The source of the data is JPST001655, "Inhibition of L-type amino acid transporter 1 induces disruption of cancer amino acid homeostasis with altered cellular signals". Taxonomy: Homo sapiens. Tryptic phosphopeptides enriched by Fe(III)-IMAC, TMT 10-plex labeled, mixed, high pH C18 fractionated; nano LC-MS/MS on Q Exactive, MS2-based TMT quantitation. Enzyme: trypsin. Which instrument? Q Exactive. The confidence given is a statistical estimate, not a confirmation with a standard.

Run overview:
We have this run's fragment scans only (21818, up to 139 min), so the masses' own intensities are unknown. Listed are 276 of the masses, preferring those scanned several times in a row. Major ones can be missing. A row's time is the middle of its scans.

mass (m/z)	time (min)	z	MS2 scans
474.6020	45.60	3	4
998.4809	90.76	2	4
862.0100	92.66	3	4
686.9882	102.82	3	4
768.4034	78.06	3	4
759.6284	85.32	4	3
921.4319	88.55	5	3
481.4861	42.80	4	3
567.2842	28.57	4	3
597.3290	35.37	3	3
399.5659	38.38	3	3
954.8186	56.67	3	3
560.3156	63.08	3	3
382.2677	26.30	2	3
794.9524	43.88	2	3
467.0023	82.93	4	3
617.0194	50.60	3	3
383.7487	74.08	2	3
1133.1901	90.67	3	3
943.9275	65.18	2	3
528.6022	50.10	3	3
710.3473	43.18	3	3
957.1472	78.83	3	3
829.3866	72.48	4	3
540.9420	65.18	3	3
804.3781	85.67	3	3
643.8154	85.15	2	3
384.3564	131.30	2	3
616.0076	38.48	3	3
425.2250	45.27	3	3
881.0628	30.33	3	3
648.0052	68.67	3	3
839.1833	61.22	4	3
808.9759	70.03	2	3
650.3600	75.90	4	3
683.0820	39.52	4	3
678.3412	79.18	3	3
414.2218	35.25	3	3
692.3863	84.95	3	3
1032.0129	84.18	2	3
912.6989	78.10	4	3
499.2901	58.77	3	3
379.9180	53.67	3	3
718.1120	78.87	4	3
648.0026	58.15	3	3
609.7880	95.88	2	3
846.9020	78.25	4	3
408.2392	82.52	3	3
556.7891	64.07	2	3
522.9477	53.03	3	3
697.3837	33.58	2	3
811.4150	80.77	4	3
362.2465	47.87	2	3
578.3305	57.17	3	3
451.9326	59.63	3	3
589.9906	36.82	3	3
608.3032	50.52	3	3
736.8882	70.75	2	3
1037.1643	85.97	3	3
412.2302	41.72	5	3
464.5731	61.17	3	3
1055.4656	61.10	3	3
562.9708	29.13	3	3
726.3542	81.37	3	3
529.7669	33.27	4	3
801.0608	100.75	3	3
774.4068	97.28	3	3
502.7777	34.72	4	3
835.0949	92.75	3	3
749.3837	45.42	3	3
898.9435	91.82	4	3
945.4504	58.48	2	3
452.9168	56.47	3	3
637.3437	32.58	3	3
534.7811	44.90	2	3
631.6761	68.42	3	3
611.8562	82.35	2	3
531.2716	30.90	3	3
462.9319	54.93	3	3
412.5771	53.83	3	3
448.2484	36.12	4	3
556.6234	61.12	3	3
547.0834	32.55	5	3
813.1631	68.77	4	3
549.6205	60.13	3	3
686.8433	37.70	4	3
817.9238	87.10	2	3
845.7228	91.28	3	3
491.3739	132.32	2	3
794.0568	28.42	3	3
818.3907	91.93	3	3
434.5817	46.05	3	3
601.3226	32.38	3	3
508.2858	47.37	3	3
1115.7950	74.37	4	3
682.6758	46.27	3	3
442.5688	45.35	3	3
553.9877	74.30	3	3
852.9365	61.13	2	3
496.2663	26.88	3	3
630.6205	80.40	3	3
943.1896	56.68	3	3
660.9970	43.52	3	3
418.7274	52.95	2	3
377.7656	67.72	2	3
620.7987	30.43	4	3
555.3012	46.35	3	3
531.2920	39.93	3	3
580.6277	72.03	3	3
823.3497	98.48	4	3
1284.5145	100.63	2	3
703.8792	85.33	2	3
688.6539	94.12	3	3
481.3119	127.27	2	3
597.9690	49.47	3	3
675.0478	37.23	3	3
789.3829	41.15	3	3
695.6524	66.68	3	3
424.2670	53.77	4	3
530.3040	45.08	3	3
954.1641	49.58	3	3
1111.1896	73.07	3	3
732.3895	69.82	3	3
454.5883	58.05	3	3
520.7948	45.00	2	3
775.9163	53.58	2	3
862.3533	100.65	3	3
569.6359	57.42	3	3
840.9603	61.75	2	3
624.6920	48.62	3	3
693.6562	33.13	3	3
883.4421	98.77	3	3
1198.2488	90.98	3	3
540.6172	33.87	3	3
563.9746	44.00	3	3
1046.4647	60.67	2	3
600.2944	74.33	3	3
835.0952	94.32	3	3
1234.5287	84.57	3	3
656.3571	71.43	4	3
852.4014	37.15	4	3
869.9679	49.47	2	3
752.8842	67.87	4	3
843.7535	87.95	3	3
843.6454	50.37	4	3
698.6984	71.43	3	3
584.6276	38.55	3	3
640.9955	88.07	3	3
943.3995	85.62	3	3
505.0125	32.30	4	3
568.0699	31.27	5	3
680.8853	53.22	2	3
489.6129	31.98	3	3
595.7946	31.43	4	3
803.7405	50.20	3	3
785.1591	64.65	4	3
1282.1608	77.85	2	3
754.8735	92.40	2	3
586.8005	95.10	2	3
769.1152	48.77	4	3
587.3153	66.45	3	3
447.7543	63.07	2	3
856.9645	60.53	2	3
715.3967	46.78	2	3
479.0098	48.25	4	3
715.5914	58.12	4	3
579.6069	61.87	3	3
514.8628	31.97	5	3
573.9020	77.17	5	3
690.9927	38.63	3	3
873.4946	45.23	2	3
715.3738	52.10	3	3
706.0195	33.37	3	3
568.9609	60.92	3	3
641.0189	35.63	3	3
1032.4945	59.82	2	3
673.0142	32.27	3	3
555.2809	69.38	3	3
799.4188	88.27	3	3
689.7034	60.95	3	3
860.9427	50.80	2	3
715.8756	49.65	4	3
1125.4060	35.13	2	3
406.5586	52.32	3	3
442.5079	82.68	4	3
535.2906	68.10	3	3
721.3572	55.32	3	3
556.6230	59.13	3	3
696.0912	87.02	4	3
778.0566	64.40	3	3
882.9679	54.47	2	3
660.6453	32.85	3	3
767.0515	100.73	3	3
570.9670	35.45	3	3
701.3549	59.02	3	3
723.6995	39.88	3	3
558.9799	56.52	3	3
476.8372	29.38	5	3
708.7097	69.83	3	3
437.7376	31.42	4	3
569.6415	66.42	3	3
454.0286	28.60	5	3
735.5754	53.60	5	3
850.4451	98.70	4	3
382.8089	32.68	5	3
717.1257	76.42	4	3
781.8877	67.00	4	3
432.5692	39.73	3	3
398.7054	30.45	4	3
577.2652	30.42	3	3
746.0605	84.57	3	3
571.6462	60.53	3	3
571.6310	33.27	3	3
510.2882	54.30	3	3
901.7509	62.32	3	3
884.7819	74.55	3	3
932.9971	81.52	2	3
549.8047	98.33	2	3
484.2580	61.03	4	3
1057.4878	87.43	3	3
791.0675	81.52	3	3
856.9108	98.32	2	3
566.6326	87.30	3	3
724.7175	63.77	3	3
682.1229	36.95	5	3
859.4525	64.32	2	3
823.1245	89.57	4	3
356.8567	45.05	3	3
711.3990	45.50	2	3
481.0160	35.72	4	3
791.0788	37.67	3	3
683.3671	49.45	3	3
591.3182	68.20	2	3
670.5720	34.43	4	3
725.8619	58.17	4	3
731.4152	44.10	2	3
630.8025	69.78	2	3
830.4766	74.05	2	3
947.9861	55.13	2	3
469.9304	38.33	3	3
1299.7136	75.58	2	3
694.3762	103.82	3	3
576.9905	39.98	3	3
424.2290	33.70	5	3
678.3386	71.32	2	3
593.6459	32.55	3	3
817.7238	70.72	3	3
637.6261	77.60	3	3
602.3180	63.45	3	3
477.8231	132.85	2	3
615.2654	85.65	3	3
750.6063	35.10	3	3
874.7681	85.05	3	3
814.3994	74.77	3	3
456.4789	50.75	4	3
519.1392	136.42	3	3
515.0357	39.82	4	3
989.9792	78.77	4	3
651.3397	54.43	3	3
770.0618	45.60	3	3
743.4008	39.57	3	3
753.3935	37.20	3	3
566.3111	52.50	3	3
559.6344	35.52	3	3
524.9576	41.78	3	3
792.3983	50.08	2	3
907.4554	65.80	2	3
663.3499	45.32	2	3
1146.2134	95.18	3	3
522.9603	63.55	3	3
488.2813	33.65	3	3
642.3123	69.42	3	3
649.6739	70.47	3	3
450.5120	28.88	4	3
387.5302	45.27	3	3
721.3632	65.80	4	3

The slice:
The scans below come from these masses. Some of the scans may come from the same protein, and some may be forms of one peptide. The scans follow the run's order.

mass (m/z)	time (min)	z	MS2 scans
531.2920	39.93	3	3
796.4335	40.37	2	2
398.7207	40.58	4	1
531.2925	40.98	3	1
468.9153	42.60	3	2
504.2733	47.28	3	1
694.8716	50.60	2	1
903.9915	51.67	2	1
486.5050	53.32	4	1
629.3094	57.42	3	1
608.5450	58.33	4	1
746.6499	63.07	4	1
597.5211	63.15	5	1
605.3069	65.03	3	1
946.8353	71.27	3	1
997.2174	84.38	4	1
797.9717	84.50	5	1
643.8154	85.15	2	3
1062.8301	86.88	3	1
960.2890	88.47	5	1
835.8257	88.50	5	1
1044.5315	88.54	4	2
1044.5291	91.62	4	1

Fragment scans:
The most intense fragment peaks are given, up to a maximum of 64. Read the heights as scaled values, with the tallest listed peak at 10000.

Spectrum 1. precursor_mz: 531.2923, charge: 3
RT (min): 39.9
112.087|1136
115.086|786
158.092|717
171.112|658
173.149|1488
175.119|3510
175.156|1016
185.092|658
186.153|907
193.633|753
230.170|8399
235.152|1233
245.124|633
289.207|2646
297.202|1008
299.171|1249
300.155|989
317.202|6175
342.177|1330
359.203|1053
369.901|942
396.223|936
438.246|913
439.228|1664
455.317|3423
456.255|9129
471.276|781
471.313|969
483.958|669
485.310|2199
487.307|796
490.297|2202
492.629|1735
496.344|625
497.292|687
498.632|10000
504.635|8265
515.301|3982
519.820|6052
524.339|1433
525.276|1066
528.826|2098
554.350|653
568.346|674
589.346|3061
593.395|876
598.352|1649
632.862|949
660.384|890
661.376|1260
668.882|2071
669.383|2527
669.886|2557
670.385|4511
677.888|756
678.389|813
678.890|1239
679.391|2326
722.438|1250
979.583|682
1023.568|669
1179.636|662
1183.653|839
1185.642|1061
Peptide matches:
  [+229.1629]-SPTPK[+229.1629]S[+79.9663]PPSR | 99%
Source protein: Alpha-parvin (PARVA, Q9NVD7)
Ions assigned: 175.119 y1 | 359.203 y3 | 456.255 y4 | 317.202 b1 | 515.301 b3 | 485.310 b5^2+ | 158.092 y1-17 | 245.124 y2-17 | 342.177 y3-17 | 438.246 y4-18 | 439.228 y4-17 | 525.276 y5-98 | 979.583 y7-98 | 490.297 y7-98^2+ | 589.346 y9-98^2+ | 497.292 b3-18 | 519.820 b6-98^2+ | 568.346 b7-98^2+ | 660.384 b9-98^2+ | 289.207 a1 | 487.307 a3 | 498.632 p-98^3+ | 185.092 internal-PS | 455.317 internal-PK[+229.1629] | 112.087 imm(R-17) | 230.170 intact tag

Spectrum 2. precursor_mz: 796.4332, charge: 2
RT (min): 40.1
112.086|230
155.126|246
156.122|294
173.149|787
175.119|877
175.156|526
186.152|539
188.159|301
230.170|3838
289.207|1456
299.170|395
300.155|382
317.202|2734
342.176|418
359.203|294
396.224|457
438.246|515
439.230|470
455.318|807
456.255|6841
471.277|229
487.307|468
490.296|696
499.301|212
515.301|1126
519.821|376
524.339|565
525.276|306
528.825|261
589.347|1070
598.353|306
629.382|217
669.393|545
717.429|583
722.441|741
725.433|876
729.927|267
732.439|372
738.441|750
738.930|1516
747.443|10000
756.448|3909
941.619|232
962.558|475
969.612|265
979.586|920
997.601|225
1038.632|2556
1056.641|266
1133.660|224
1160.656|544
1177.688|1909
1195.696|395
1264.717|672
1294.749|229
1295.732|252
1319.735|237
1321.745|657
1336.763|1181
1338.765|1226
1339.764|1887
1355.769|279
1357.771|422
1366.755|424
Same neutral mass as scan 1, in a different charge state and at about the same time. Shared peaks include scan 1's b1, b3, y1, y3 and y4.
Peptide matches:
  [+229.1629]-SPTPK[+229.1629]S[+79.9663]PPSR | 99%
Source protein: Alpha-parvin (PARVA, Q9NVD7)
Ions assigned: 175.119 y1 | 359.203 y3 | 456.255 y4 | 317.202 b1 | 515.301 b3 | 969.612 b5 | 342.176 y3-17 | 438.246 y4-18 | 439.230 y4-17 | 525.276 y5-98 | 979.586 y7-98 | 490.296 y7-98^2+ | 1177.688 y9-98 | 589.347 y9-98^2+ | 1038.632 b6-98 | 519.821 b6-98^2+ | 289.207 a1 | 487.307 a3 | 941.619 a5 | 747.443 p-98^2+ | 455.318 internal-PK[+229.1629] | 112.086 imm(R-17) | 230.170 intact tag

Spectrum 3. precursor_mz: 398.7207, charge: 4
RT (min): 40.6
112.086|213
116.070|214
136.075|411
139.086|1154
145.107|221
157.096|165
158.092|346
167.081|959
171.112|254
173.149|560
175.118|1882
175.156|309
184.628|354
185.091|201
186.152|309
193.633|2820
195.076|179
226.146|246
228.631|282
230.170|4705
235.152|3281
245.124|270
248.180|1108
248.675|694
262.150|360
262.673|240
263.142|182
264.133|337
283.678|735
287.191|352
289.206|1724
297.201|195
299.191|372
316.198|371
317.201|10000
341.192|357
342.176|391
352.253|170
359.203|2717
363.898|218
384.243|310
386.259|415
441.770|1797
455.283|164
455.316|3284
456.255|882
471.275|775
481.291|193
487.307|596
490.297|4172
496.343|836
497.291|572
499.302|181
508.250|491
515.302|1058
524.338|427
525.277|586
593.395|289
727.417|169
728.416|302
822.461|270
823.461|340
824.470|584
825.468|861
The same neutral mass as scan 1, at another charge. The peaks in common include that scan's b1, b3, y1, y3 and y4.
Peptide matches:
  [+229.1629]-SPTPK[+229.1629]S[+79.9663]PPSR | 99%
Source protein: Alpha-parvin (PARVA, Q9NVD7)
Ions assigned: 175.118 y1 | 262.150 y2 | 359.203 y3 | 456.255 y4 | 228.631 y4^2+ | 317.201 b1 | 515.302 b3 | 158.092 y1-17 | 245.124 y2-17 | 341.192 y3-18 | 342.176 y3-17 | 525.277 y5-98 | 263.142 y5-98^2+ | 441.770 y6-98^2+ | 490.297 y7-98^2+ | 497.291 b3-18 | 289.206 a1 | 386.259 a2 | 487.307 a3 | 157.096 internal-PS-28 | 167.081 internal-PS-18 | 185.091 internal-PS | 455.316 internal-PK[+229.1629] | 112.086 imm(R-17) | 230.170 intact tag

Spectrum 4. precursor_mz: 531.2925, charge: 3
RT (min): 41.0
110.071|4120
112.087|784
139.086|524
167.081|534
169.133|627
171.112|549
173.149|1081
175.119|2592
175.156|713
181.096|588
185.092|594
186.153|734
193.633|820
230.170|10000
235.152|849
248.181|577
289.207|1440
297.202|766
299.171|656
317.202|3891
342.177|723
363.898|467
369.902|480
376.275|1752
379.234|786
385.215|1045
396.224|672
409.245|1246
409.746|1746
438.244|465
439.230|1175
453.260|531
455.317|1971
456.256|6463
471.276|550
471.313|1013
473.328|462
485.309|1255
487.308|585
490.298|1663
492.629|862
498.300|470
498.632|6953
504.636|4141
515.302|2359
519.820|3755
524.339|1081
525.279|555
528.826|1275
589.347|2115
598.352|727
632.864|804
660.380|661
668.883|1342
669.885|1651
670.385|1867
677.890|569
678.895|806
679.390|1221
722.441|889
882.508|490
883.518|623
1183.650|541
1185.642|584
The same precursor as scan 1. Recurring here: scan 1's b1, b3, b5^2+, y1 and y4.
Peptide matches:
  [+229.1629]-SPTPK[+229.1629]S[+79.9663]PPSR | 99%
Source protein: Alpha-parvin (PARVA, Q9NVD7)
Ions assigned: 175.119 y1 | 456.256 y4 | 317.202 b1 | 515.302 b3 | 485.309 b5^2+ | 342.177 y3-17 | 438.244 y4-18 | 439.230 y4-17 | 490.298 y7-98^2+ | 589.347 y9-98^2+ | 519.820 b6-98^2+ | 289.207 a1 | 487.308 a3 | 498.632 p-98^3+ | 112.087 imm(R-17) | 230.170 intact tag

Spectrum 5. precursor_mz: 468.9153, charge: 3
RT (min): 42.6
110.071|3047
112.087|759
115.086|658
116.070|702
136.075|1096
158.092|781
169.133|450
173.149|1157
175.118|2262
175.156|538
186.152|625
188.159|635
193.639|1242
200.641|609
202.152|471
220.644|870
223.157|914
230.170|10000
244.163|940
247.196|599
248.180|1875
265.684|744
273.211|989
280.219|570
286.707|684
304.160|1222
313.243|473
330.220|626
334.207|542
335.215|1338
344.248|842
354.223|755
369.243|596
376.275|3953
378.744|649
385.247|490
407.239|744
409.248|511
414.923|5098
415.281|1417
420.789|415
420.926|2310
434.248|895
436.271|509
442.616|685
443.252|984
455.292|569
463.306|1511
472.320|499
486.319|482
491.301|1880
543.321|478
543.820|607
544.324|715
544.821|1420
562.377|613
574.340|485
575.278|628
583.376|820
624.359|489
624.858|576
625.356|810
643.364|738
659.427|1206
Peptide matches:
  [+229.1629]-RTLS[+79.9663]M[+15.9949]DK[+229.1629] | 85%
Source protein: ATP-dependent 6-phosphofructokinase, liver type (PFKL, P17858)
Ions assigned: 376.275 y1 | 491.301 y2 | 193.639 b1^2+ | 244.163 b2^2+ | 574.340 y3-64 | 583.376 b3-17 | 335.215 b4-98^2+ | 112.087 imm(R-17) | 230.170 intact tag

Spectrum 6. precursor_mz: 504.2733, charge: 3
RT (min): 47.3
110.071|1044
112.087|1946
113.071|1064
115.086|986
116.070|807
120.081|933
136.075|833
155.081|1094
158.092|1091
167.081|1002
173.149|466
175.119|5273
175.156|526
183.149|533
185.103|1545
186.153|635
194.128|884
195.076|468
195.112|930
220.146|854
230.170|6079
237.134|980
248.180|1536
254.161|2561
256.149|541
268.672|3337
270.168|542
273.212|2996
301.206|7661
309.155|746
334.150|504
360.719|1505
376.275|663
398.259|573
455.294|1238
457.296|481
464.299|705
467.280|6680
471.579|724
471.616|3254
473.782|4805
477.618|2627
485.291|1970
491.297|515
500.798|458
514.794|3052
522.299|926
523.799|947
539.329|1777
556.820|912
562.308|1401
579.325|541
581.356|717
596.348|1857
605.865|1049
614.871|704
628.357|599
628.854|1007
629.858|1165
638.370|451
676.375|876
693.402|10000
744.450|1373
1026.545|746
Peptide matches:
  [+229.1629]-APS[+79.9663]PRPGPGPLR | 99%
Source protein: RelA-associated inhibitor (PPP1R13L, Q8WUF5)
Ions assigned: 175.119 y1 | 539.329 y5 | 270.168 y5^2+ | 596.348 y6 | 693.402 y7 | 473.782 y9^2+ | 301.206 b1 | 398.259 b2 | 158.092 y1-17 | 522.299 y5-17 | 579.325 y6-17 | 676.375 y7-17 | 556.820 y11-98^2+ | 467.280 b3-98 | 360.719 b5-98^2+ | 514.794 b9-98^2+ | 273.212 a1 | 471.616 p-98^3+ | 155.081 internal-PG | 254.161 internal-PR | 309.155 internal-PGPG | 562.308 internal-PRPGPG | 112.087 imm(R-17) | 230.170 intact tag

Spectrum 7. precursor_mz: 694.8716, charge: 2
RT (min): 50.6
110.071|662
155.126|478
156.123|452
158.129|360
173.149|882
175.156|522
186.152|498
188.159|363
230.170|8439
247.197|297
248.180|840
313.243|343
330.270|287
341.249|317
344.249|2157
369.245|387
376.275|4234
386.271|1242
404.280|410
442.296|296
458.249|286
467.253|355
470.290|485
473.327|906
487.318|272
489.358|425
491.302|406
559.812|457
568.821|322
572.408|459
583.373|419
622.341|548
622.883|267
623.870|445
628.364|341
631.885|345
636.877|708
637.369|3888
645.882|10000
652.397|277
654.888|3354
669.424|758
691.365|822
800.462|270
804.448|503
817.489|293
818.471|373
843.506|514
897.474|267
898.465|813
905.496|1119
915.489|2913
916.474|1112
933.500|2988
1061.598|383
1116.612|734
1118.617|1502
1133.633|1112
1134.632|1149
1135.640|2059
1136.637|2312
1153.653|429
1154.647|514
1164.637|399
Peptide matches:
  [+229.1629]-RTLS[+79.9663]MDK[+229.1629] | 99%
Source protein: ATP-dependent 6-phosphofructokinase, liver type (PFKL, P17858)
Ions assigned: 376.275 y1 | 491.302 y2 | 622.341 y3 | 386.271 b1 | 487.318 b2 | 691.365 y4-98 | 804.448 y5-98 | 905.496 y6-98 | 470.290 b2-17 | 583.373 b3-17 | 669.424 b4-98 | 800.462 b5-98 | 915.489 b6-98 | 458.249 b6-98^2+ | 572.408 a3 | 645.882 p-98^2+ | 230.170 intact tag

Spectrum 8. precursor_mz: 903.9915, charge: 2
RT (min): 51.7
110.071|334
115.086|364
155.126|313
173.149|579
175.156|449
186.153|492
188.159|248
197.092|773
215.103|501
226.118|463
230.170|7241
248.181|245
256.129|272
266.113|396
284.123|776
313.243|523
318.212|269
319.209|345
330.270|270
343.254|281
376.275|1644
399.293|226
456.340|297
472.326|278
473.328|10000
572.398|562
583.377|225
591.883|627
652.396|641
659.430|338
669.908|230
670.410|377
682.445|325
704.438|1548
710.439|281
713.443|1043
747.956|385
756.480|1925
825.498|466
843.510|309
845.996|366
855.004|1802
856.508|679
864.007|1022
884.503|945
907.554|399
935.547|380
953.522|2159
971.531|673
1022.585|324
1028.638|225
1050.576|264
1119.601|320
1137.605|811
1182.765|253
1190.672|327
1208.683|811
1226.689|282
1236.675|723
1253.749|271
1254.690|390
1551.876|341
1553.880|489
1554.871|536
Peptide matches:
  [+42.0106]-ATSPQK[+229.1629]S[+79.9663]PSVPK[+229.1629] | 99%
Source protein: Alpha-parvin (PARVA, Q9NVD7)
Ions assigned: 376.275 y1 | 473.328 y2 | 572.398 y3 | 659.430 y4 | 756.480 y5 | 215.103 b2 | 884.503 b6 | 825.498 y6-98 | 1182.765 y7-98 | 591.883 y7-98^2+ | 704.438 y9-98^2+ | 747.956 y10-98^2+ | 197.092 b2-18 | 284.123 b3-18 | 953.522 b7-98 | 1050.576 b8-98 | 1137.605 b9-98 | 1236.675 b10-98 | 856.508 a6 | 855.004 p-98^2+ | 226.118 internal-PQ | 583.377 internal-PQK[+229.1629] | 670.410 internal-SPQK[+229.1629] | 230.170 intact tag

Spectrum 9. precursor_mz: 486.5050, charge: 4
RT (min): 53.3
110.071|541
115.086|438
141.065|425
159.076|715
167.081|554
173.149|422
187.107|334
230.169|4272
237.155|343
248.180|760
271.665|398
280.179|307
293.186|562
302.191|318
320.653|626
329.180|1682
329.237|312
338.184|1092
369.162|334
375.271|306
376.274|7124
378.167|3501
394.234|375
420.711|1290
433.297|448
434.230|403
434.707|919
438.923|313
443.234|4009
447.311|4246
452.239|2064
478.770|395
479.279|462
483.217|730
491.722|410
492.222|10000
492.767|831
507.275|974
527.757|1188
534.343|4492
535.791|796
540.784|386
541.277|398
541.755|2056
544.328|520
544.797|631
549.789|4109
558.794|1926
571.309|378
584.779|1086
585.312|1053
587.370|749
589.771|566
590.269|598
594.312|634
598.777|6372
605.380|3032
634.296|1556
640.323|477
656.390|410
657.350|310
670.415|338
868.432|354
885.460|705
Peptide matches:
  [+229.1629]-SRS[+79.9663]DIDVNAAASAK[+229.1629] | 50%
  [+229.1629]-S[+79.9663]RSDIDVNAAASAK[+229.1629] | 45%
Positional isomers that this scan does not fully resolve.
Source protein: CLIP-associating protein 1 (CLASP1, Q7Z460)
Ions assigned for the first candidate: 376.274 y1 | 447.311 y2 | 534.343 y3 | 605.380 y4 | 237.155 b2^2+ | 320.653 b3^2+ | 378.167 b4^2+ | 434.707 b5^2+ | 492.222 b6^2+ | 541.755 b7^2+ | 598.777 b8^2+ | 634.296 b9^2+ | 587.370 y4-18 | 271.665 b3-98^2+ | 657.350 b4-98 | 329.180 b4-98^2+ | 369.162 b4-18^2+ | 885.460 b6-98 | 443.234 b6-98^2+ | 483.217 b6-18^2+ | 492.767 b7-98^2+ | 549.789 b8-98^2+ | 589.771 b8-18^2+ | 590.269 b8-17^2+ | 585.312 b9-98^2+ | 141.065 internal-AS-18 | 159.076 internal-AS | 230.169 intact tag

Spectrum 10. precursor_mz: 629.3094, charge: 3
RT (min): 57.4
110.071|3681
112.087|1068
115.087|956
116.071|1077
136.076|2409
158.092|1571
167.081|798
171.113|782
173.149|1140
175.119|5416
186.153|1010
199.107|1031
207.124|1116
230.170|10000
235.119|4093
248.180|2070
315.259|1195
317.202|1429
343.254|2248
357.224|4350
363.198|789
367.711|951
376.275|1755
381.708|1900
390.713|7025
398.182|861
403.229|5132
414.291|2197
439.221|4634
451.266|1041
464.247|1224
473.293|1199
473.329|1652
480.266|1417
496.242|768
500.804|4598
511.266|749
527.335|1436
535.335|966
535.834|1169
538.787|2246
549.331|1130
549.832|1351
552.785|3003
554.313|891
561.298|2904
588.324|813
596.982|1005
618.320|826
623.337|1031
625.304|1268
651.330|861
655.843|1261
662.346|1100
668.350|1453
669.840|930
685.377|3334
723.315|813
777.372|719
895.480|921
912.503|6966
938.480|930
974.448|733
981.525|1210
Peptide matches:
  [+229.1629]-SYGS[+79.9663]RNGGIPHYLR | 90%
Source protein: CLIP-associating protein 1 (CLASP1, Q7Z460)
Ions assigned: 175.119 y1 | 451.266 y3 | 588.324 y4 | 685.377 y5 | 912.503 y8 | 317.202 b1 | 480.266 b2 | 158.092 y1-17 | 668.350 y5-17 | 895.480 y8-17 | 381.708 b5-98^2+ | 398.182 internal-PHY | 511.266 internal-IPHY | 110.071 imm(H) | 112.087 imm(R-17) | 136.076 imm(Y) | 230.170 intact tag

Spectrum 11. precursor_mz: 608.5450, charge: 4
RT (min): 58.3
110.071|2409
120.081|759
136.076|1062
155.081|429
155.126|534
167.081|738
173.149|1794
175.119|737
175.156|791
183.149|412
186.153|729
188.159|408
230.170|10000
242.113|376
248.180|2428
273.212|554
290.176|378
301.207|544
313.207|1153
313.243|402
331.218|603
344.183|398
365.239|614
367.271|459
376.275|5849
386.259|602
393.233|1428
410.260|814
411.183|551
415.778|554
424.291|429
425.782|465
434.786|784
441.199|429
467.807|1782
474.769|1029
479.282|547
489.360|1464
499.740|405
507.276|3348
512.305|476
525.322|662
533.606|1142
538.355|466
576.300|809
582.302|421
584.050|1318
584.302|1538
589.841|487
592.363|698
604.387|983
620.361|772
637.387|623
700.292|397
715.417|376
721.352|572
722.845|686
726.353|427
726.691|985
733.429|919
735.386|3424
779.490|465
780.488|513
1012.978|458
Peptide matches: no confident match

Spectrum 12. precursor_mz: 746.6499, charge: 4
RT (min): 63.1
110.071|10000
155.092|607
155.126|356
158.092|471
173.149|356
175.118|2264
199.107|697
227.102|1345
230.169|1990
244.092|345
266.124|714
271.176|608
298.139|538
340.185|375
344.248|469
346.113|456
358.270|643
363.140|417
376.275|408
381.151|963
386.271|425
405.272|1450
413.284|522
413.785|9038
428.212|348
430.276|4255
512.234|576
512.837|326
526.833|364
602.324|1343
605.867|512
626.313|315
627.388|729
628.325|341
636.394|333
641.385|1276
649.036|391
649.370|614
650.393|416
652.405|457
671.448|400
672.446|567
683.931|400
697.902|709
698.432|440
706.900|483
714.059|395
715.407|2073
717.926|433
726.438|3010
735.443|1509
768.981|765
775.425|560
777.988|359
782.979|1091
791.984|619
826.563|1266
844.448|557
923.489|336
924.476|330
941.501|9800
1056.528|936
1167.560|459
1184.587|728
Peptide matches:
  [+229.1629]-RK[+229.1629]T[+79.9663]PEASAIGLHQDPELGDAALR | 99%
Source protein: Phosphatidylinositol-3,5-bisphosphate 3-phosphatase MTMR3 (MTMR3, Q13615)
Ions assigned: 175.118 y1 | 430.276 y4 | 602.324 y6 | 715.407 y7 | 844.448 y8 | 941.501 y9 | 1056.528 y10 | 1184.587 y11 | 386.271 b1 | 775.425 b10^2+ | 158.092 y1-17 | 271.176 y2-17 | 923.489 y9-18 | 924.476 y9-17 | 1167.560 y11-17 | 826.563 b3-98 | 413.785 b3-98^2+ | 526.833 b5-98^2+ | 605.867 b7-98^2+ | 641.385 b8-98^2+ | 726.438 b10-98^2+ | 782.979 b11-98^2+ | 199.107 internal-PE-28 | 227.102 internal-PE | 244.092 internal-QD | 266.124 internal-HQ | 298.139 internal-PEA | 340.185 internal-PEL | 381.151 internal-HQD | 512.234 internal-PELGD | 110.071 imm(H) | 230.169 intact tag

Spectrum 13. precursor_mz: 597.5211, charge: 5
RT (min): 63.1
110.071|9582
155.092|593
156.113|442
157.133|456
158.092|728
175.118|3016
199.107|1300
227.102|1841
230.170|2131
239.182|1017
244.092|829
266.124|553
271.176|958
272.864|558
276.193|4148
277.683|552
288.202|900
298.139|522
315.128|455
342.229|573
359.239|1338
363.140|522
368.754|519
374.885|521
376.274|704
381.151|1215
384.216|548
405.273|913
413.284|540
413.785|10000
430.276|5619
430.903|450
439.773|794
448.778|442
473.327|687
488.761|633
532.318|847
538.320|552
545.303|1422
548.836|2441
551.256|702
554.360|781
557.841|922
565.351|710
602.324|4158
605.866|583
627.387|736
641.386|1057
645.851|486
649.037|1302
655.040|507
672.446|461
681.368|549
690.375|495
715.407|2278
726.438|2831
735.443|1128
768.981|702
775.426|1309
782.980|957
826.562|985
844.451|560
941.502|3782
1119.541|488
Same neutral mass as scan 12, in a different charge state and at about the same time. The peaks in common include scan 12's b10^2+, y1, y4, y6, y7, y8 and y9.
Peptide matches:
  [+229.1629]-RK[+229.1629]T[+79.9663]PEASAIGLHQDPELGDAALR | 98%
Source protein: Phosphatidylinositol-3,5-bisphosphate 3-phosphatase MTMR3 (MTMR3, Q13615)
Ions assigned: 175.118 y1 | 288.202 y2 | 359.239 y3 | 430.276 y4 | 545.303 y5 | 602.324 y6 | 715.407 y7 | 844.451 y8 | 941.502 y9 | 384.216 b5^3+ | 690.375 b8^2+ | 775.426 b10^2+ | 158.092 y1-17 | 271.176 y2-17 | 826.562 b3-98 | 413.785 b3-98^2+ | 605.866 b7-98^2+ | 645.851 b7-18^2+ | 641.386 b8-98^2+ | 681.368 b8-18^2+ | 726.438 b10-98^2+ | 782.980 b11-98^2+ | 199.107 internal-PE-28 | 227.102 internal-PE | 244.092 internal-QD | 266.124 internal-HQ | 298.139 internal-PEA | 315.128 internal-GDAA | 381.151 internal-HQD | 110.071 imm(H) | 230.170 intact tag

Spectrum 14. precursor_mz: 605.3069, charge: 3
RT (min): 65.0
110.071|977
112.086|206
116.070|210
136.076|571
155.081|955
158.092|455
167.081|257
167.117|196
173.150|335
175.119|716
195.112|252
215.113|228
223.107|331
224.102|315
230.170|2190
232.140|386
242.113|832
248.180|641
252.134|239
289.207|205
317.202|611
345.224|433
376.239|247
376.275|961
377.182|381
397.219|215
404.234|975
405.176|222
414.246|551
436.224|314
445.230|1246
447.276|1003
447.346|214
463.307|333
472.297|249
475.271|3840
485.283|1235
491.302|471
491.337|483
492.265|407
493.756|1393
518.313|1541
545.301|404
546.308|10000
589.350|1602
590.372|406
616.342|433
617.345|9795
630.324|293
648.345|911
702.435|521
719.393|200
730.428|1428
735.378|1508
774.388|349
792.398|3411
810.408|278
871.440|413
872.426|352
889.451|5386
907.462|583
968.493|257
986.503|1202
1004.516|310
Peptide matches:
  [+229.1629]-SSAAALPPGSYAS[+79.9663]LGR | 85%
Source protein: CLIP-associating protein 1 (CLASP1, Q7Z460)
Ions assigned: 175.119 y1 | 232.140 y2 | 345.224 y3 | 317.202 b1 | 404.234 b2 | 475.271 b3 | 546.308 b4 | 617.345 b5 | 730.428 b6 | 158.092 y1-17 | 215.113 y2-17 | 414.246 y4-98 | 485.283 y5-98 | 648.345 y6-98 | 735.378 y7-98 | 792.398 y8-98 | 889.451 y9-98 | 445.230 y9-98^2+ | 986.503 y10-98 | 493.756 y10-98^2+ | 289.207 a1 | 376.239 a2 | 447.276 a3 | 518.313 a4 | 589.350 a5 | 702.435 a6 | 155.081 internal-PG | 167.117 internal-PP-28 | 195.112 internal-PP | 224.102 internal-PGS-18 | 242.113 internal-PGS | 252.134 internal-PPG | 405.176 internal-PGSY | 112.086 imm(R-17) | 136.076 imm(Y) | 230.170 intact tag

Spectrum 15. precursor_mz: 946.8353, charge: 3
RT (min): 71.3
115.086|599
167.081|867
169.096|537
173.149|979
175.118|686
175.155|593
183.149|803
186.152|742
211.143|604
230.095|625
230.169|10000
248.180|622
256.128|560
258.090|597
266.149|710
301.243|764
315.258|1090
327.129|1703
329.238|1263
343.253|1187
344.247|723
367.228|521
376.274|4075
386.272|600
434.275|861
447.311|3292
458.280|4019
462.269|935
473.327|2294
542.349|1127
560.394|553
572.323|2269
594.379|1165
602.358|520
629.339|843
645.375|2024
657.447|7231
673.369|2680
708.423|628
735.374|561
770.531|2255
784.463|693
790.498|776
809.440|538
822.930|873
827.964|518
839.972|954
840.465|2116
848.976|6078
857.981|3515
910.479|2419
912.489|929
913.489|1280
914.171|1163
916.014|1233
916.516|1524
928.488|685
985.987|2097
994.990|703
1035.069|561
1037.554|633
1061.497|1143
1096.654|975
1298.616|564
Peptide matches:
  [+229.1629]-LDNTPAS[+79.9663]PPRSPAEPNDIPIAK[+229.1629] | 90%
  [+229.1629]-LDNTPASPPRS[+79.9663]PAEPNDIPIAK[+229.1629] | 5%
Positional isomers that this scan does not fully resolve.
Source protein: Transforming acidic coiled-coil-containing protein 2 (TACC2, O95359)
Ions assigned for the first candidate: 376.274 y1 | 447.311 y2 | 560.394 y3 | 657.447 y4 | 770.531 y5 | 1096.654 y8 | 916.014 y15^2+ | 343.253 b1 | 458.280 b2 | 572.323 b3 | 673.369 b4 | 434.275 y6-18^2+ | 910.479 b7-98 | 822.930 b14-98^2+ | 985.987 b17-98^2+ | 315.258 a1 | 645.375 a4 | 914.171 p-98^3+ | 169.096 internal-PA | 183.149 internal-IP-28 | 211.143 internal-IP | 256.128 internal-SPA | 327.129 internal-PND | 230.169 intact tag | 916.516 y15^2+ 13C

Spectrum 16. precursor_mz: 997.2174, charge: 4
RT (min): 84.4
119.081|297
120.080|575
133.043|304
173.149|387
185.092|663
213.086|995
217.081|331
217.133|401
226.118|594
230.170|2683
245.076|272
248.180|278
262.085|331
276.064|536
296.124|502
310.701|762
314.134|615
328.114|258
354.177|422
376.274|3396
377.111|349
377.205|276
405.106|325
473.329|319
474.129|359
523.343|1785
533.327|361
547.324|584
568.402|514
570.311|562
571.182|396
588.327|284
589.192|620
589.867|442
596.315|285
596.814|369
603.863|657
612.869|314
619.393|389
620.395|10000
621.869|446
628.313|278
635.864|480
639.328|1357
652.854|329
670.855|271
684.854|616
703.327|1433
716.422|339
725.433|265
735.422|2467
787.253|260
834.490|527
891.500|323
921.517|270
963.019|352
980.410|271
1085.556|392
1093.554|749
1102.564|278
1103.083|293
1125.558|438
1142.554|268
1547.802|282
Peptide matches:
  [+229.1629]-M[+15.9949]QES[+79.9663]PK[+229.1629]LPQQSYNFDPDTC[+57.0215]DESVDPFK[+229.1629] | 90%
Source protein: Transforming acidic coiled-coil-containing protein 2 (TACC2, O95359)
Ions assigned: 376.274 y1 | 523.343 y2 | 620.395 y3 | 310.701 y3^2+ | 735.422 y4 | 834.490 y5 | 921.517 y6 | 377.205 b1 | 628.313 b6^2+ | 684.854 b7^2+ | 570.311 b3-64 | 703.327 b4-98 | 635.864 b7-98^2+ | 1125.558 b15-98^2+ | 185.092 internal-DP-28 | 213.086 internal-DP | 217.081 internal-DT | 226.118 internal-PQ | 245.076 internal-DE | 262.085 internal-TC[+57.0215] | 276.064 internal-C[+57.0215]D | 296.124 internal-PDT-18 | 314.134 internal-PDT | 328.114 internal-DPD | 354.177 internal-PQQ | 377.111 internal-DTC[+57.0215] | 405.106 internal-C[+57.0215]DE | 568.402 internal-PK[+229.1629]L | 589.192 internal-PDTC[+57.0215]D | 120.080 imm(F) | 133.043 imm(C(cam)) | 230.170 intact tag

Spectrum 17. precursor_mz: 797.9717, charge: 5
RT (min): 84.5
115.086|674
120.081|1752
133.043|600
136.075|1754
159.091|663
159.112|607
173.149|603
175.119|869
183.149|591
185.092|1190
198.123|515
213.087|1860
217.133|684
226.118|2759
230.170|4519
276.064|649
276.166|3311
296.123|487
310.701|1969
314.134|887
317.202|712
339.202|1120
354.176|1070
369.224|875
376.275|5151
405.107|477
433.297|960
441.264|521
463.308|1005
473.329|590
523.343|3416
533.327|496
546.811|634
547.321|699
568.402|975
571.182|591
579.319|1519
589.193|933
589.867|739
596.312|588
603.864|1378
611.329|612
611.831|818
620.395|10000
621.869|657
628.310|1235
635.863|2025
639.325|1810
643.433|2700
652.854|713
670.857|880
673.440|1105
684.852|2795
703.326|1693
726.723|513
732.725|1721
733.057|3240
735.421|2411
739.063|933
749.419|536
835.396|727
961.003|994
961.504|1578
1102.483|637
Same neutral mass as scan 16, at another charge and at about the same time. Recurring here: scan 16's b6^2+, b7^2+, y1, y2, y3, y3^2+ and y4.
Peptide matches:
  [+229.1629]-M[+15.9949]QES[+79.9663]PK[+229.1629]LPQQSYNFDPDTC[+57.0215]DESVDPFK[+229.1629] | 90%
Source protein: Transforming acidic coiled-coil-containing protein 2 (TACC2, O95359)
Ions assigned: 376.275 y1 | 523.343 y2 | 620.395 y3 | 310.701 y3^2+ | 735.421 y4 | 628.310 b6^2+ | 684.852 b7^2+ | 441.264 b2-64 | 703.326 b4-98 | 579.319 b6-98^2+ | 635.863 b7-98^2+ | 296.123 internal-PDT-18 | 314.134 internal-PDT | 339.202 internal-LPQ | 354.176 internal-PQQ | 405.107 internal-C[+57.0215]DE | 568.402 internal-PK[+229.1629]L | 589.193 internal-PDTC[+57.0215]D | 120.081 imm(F) | 133.043 imm(C(cam)) | 136.075 imm(Y) | 230.170 intact tag

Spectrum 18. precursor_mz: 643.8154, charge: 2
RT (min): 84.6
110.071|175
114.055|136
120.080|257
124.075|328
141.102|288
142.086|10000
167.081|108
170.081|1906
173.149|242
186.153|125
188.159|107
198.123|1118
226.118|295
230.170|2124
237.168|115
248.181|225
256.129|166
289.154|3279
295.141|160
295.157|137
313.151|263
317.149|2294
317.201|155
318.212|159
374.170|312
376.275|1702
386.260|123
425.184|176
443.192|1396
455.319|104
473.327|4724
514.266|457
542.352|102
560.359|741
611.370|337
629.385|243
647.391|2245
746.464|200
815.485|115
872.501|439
Peptide matches:
  [+42.0106]-VTQES[+79.9663]MLK[+229.1629] | 85%
Source protein: Isoform 2 of FRAS1-related extracellular matrix protein 1 (FREM1, Q5H8C1-2)
Ions assigned: 376.275 y1 | 142.086 b1 | 230.170 intact tag

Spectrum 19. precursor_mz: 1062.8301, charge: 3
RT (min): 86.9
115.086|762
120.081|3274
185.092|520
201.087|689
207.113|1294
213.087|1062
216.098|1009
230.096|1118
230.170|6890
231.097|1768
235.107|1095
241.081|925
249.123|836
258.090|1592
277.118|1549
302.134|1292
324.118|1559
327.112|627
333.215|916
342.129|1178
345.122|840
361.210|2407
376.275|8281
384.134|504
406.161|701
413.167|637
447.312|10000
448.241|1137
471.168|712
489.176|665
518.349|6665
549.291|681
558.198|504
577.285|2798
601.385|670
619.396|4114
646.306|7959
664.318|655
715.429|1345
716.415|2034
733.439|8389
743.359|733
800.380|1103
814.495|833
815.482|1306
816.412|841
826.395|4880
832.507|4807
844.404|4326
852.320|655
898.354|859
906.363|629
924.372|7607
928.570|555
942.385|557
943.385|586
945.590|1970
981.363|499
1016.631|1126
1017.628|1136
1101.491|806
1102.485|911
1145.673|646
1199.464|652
Peptide matches:
  [+229.1629]-MS[+79.9663]ESPTP[+15.9949]C[+57.0215]SGSSFEETEALVNTAAK[+229.1629] isolated at M+2 | 99%
Source protein: Transforming acidic coiled-coil-containing protein 2 (TACC2, O95359)
Ions assigned: 376.275 y1 | 447.312 y2 | 518.349 y3 | 619.396 y4 | 733.439 y5 | 832.507 y6 | 945.590 y7 | 1016.631 y8 | 1145.673 y9 | 361.210 b1 | 942.385 b6 | 601.385 y4-18 | 715.429 y5-18 | 716.415 y5-17 | 814.495 y6-18 | 815.482 y6-17 | 928.570 y7-17 | 646.306 b4-98 | 743.359 b5-98 | 844.404 b6-98 | 924.372 b6-18 | 333.215 a1 | 185.092 internal-SP | 201.087 internal-EA | 207.113 internal-SF-28 | 213.087 internal-ET-18 | 216.098 internal-NT | 231.097 internal-ET | 235.107 internal-SF | 249.123 internal-FE-28 | 277.118 internal-FE | 302.134 internal-TEA | 406.161 internal-FEE | 120.081 imm(F) | 230.170 intact tag | 943.385 b6 13C | 1017.628 y8 13C

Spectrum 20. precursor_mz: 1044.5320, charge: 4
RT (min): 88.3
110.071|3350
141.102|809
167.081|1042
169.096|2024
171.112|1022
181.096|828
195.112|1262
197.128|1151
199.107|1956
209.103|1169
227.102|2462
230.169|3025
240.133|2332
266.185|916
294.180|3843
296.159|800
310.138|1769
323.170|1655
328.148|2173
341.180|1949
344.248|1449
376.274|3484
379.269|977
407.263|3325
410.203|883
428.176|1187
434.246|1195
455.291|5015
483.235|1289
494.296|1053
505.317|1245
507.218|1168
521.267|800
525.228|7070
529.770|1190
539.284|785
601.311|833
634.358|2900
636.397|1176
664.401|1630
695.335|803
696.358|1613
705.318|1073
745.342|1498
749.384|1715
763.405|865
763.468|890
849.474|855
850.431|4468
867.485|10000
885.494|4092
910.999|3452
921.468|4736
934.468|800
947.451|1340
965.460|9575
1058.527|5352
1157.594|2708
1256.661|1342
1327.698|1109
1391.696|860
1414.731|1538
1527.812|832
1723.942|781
Peptide matches:
  [+229.1629]-RS[+79.9663]PLSDPPSQDPTPAATPETPPVISAVVHATDEEK[+229.1629] | 98%
Source protein: Transforming acidic coiled-coil-containing protein 2 (TACC2, O95359)
Ions assigned: 376.274 y1 | 505.317 y2 | 634.358 y3 | 749.384 y4 | 921.468 y6 | 1058.527 y7 | 529.770 y7^2+ | 1157.594 y8 | 1256.661 y9 | 1327.698 y10 | 1414.731 y11 | 1527.812 y12 | 1723.942 y14 | 910.999 y15^2+ | 763.405 b4 | 850.431 b5 | 965.460 b6 | 483.235 b6^2+ | 745.342 b11^2+ | 455.291 b2-98 | 867.485 b6-98 | 947.451 b6-18 | 434.246 b6-98^2+ | 1391.696 b11-98 | 696.358 b11-98^2+ | 141.102 internal-PA-28 | 169.096 internal-PA | 171.112 internal-AV | 181.096 internal-PT-18 | 195.112 internal-PP | 197.128 internal-PV | 199.107 internal-PT | 209.103 internal-HA | 227.102 internal-PE | 240.133 internal-PAA | 294.180 internal-PPV | 296.159 internal-PTP | 310.138 internal-DPP | 328.148 internal-TPE | 341.180 internal-TPAA | 407.263 internal-PPVI | 410.203 internal-PPSQ | 428.176 internal-PSQD | 494.296 internal-PPVIS | 525.228 internal-PPSQD | 110.071 imm(H) | 230.169 intact tag

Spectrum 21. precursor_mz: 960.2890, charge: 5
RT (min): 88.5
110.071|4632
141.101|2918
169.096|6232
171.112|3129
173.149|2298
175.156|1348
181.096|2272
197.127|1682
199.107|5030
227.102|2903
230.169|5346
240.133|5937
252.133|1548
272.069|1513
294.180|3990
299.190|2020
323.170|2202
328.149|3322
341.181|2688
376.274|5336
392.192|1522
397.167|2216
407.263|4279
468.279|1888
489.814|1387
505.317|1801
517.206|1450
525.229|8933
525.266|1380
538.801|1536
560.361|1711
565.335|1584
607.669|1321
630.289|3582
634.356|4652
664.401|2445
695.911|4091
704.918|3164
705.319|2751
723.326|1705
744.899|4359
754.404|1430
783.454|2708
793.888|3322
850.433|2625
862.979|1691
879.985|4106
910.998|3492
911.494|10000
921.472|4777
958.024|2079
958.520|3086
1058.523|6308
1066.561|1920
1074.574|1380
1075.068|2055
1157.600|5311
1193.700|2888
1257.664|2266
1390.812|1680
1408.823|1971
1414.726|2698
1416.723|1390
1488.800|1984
Peptide matches:
  [+229.1629]-S[+79.9663]PK[+229.1629]RS[+79.9663]PLSDPPSQDPTPAATPETPPVISAVVHATDEEK[+229.1629] isolated at M+1 | 80%
Source protein: Transforming acidic coiled-coil-containing protein 2 (TACC2, O95359), if the peptide is right
Ions assigned: 376.274 y1 | 505.317 y2 | 634.356 y3 | 850.433 y5 | 921.472 y6 | 1058.523 y7 | 1157.600 y8 | 1414.726 y11 | 910.998 y15^2+ | 607.669 y15^3+ | 1074.574 y18^2+ | 397.167 b1 | 392.192 b5^3+ | 793.888 b9^2+ | 538.801 b5-98^2+ | 1488.800 b9-98 | 744.899 b9-98^2+ | 240.133 internal-PAA | 294.180 internal-PPV | 328.149 internal-TPE | 341.181 internal-TPAA | 407.263 internal-PPVI | 468.279 internal-PVISA | 525.229 internal-PPSQD | 565.335 internal-PPVISA | 110.071 imm(H) | 230.169 intact tag | 911.494 y15^2+ 13C | 1075.068 y18^2+ 13C

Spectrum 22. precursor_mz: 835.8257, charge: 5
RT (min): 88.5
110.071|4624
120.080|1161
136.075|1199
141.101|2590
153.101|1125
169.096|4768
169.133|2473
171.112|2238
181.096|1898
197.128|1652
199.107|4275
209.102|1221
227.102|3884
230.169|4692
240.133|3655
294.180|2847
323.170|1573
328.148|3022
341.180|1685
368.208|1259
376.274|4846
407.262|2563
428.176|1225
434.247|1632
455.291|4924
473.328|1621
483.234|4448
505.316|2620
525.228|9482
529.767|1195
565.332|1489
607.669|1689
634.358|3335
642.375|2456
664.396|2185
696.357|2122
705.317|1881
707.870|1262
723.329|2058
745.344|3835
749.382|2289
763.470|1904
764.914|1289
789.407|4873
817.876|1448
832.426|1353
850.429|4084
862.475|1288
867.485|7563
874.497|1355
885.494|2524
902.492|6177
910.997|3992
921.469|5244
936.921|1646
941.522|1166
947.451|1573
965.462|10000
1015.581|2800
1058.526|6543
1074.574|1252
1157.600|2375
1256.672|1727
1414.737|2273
The same neutral mass as scan 20, at another charge and at about the same time. Recurring here: scan 20's y4, y6, y7, y7^2+, y8, y9, y11 and y15^2+.
Peptide matches:
  [+229.1629]-RS[+79.9663]PLSDPPSQDPTPAATPETPPVISAVVHATDEEK[+229.1629] | 85%
Source protein: Transforming acidic coiled-coil-containing protein 2 (TACC2, O95359)
Ions assigned: 376.274 y1 | 505.316 y2 | 634.358 y3 | 749.382 y4 | 921.469 y6 | 1058.526 y7 | 529.767 y7^2+ | 1157.600 y8 | 1256.672 y9 | 1414.737 y11 | 707.870 y11^2+ | 862.475 y14^2+ | 910.997 y15^2+ | 607.669 y15^3+ | 1074.574 y18^2+ | 850.429 b5 | 965.462 b6 | 483.234 b6^2+ | 745.344 b11^2+ | 902.492 y15-17^2+ | 455.291 b2-98 | 867.485 b6-98 | 947.451 b6-18 | 434.247 b6-98^2+ | 696.357 b11-98^2+ | 141.101 internal-PA-28 | 169.096 internal-PA | 169.133 internal-PV-28 | 171.112 internal-AV | 181.096 internal-PT-18 | 197.128 internal-PV | 199.107 internal-PT | 209.102 internal-HA | 227.102 internal-PE | 240.133 internal-PAA | 294.180 internal-PPV | 328.148 internal-TPE | 341.180 internal-TPAA | 407.262 internal-PPVI | 428.176 internal-PSQD | 525.228 internal-PPSQD | 565.332 internal-PPVISA | 110.071 imm(H) | 230.169 intact tag

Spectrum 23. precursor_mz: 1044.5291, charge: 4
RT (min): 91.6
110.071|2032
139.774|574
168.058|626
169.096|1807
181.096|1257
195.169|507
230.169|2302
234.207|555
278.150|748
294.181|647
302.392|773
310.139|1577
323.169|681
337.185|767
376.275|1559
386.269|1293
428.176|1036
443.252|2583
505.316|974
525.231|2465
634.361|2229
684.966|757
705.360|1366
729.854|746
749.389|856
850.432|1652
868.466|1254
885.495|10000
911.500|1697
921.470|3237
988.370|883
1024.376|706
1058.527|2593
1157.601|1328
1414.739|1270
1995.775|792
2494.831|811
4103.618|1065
Peptide matches:
  [+229.1629]-RSPLSDPPSQDPTPAAT[+79.9663]PETPPVISAVVHATDEEK[+229.1629] | 30%
  [+229.1629]-RSPLSDPPSQDPTPAATPET[+79.9663]PPVISAVVHATDEEK[+229.1629] | 30%
  [+229.1629]-RSPLSDPPSQDPT[+79.9663]PAATPETPPVISAVVHATDEEK[+229.1629] | 25%
Positional isomers that this scan does not fully resolve.
Source protein: Transforming acidic coiled-coil-containing protein 2 (TACC2, O95359)
Ions assigned for the first candidate: 376.275 y1 | 505.316 y2 | 634.361 y3 | 749.389 y4 | 850.432 y5 | 921.470 y6 | 1058.527 y7 | 1157.601 y8 | 1414.739 y11 | 386.269 b1 | 885.495 b6 | 443.252 b6^2+ | 705.360 b11^2+ | 868.466 b6-17 | 169.096 internal-PA | 294.181 internal-PPV | 310.139 internal-DPP | 428.176 internal-PSQD | 525.231 internal-PPSQD | 110.071 imm(H) | 230.169 intact tag

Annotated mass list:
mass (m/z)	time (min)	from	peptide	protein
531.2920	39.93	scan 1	[+229.1629]-SPTPK[+229.1629]S[+79.9663]PPSR	PARVA
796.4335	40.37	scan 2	[+229.1629]-SPTPK[+229.1629]S[+79.9663]PPSR	PARVA
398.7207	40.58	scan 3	[+229.1629]-SPTPK[+229.1629]S[+79.9663]PPSR	PARVA
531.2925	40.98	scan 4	[+229.1629]-SPTPK[+229.1629]S[+79.9663]PPSR	PARVA
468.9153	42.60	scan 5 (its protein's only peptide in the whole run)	[+229.1629]-RTLS[+79.9663]M[+15.9949]DK[+229.1629]	PFKL (rests on one peptide)
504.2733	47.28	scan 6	[+229.1629]-APS[+79.9663]PRPGPGPLR	PPP1R13L
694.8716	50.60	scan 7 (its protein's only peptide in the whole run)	[+229.1629]-RTLS[+79.9663]MDK[+229.1629]	PFKL (rests on one peptide)
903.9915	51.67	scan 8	[+42.0106]-ATSPQK[+229.1629]S[+79.9663]PSVPK[+229.1629]	PARVA
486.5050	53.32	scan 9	[+229.1629]-SRS[+79.9663]DIDVNAAASAK[+229.1629] (site uncertain)	CLASP1
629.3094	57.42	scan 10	[+229.1629]-SYGS[+79.9663]RNGGIPHYLR	CLASP1
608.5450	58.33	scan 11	no label	-
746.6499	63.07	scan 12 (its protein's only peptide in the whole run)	[+229.1629]-RK[+229.1629]T[+79.9663]PEASAIGLHQDPELGDAALR	MTMR3 (rests on one peptide)
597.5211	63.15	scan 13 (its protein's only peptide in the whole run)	[+229.1629]-RK[+229.1629]T[+79.9663]PEASAIGLHQDPELGDAALR	MTMR3 (rests on one peptide)
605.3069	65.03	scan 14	[+229.1629]-SSAAALPPGSYAS[+79.9663]LGR	CLASP1
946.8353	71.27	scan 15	[+229.1629]-LDNTPAS[+79.9663]PPRSPAEPNDIPIAK[+229.1629] (site uncertain)	TACC2
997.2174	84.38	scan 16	[+229.1629]-M[+15.9949]QES[+79.9663]PK[+229.1629]LPQQSYNFDPDTC[+57.0215]DESVDPFK[+229.1629]	TACC2
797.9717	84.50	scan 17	[+229.1629]-M[+15.9949]QES[+79.9663]PK[+229.1629]LPQQSYNFDPDTC[+57.0215]DESVDPFK[+229.1629]	TACC2
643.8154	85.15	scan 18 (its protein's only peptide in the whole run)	[+42.0106]-VTQES[+79.9663]MLK[+229.1629]	FREM1 (rests on one peptide)
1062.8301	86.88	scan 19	[+229.1629]-MS[+79.9663]ESPTP[+15.9949]C[+57.0215]SGSSFEETEALVNTAAK[+229.1629] isolated at M+2	TACC2
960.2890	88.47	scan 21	[+229.1629]-S[+79.9663]PK[+229.1629]RS[+79.9663]PLSDPPSQDPTPAATPETPPVISAVVHATDEEK[+229.1629] isolated at M+1 (uncertain)	TACC2, if the peptide is right
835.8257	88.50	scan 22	[+229.1629]-RS[+79.9663]PLSDPPSQDPTPAATPETPPVISAVVHATDEEK[+229.1629]	TACC2
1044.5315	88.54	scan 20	[+229.1629]-RS[+79.9663]PLSDPPSQDPTPAATPETPPVISAVVHATDEEK[+229.1629]	TACC2
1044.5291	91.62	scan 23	[+229.1629]-RSPLSDPPSQDPTPAAT[+79.9663]PETPPVISAVVHATDEEK[+229.1629] (site uncertain)	TACC2

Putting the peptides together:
- Scans 1, 2, 3, 4 and 8: 2 peptides of Alpha-parvin (PARVA, Q9NVD7). These scans cover residues 2-23 of its 372 residues.
- Scans 9, 10 and 14: 3 peptides of CLIP-associating protein 1 (CLASP1, Q7Z460). These scans cover residues 598-611, 624-639 and 839-852 of its 1538 residues.
- Scans 15, 16, 17, 19, 20, 22 and 23: 4 peptides of Transforming acidic coiled-coil-containing protein 2 (TACC2, O95359). These scans cover residues 2311-2332, 2356-2382, 2439-2473 and 2566-2590 of its 2948 residues. Scan 21 may belong here too.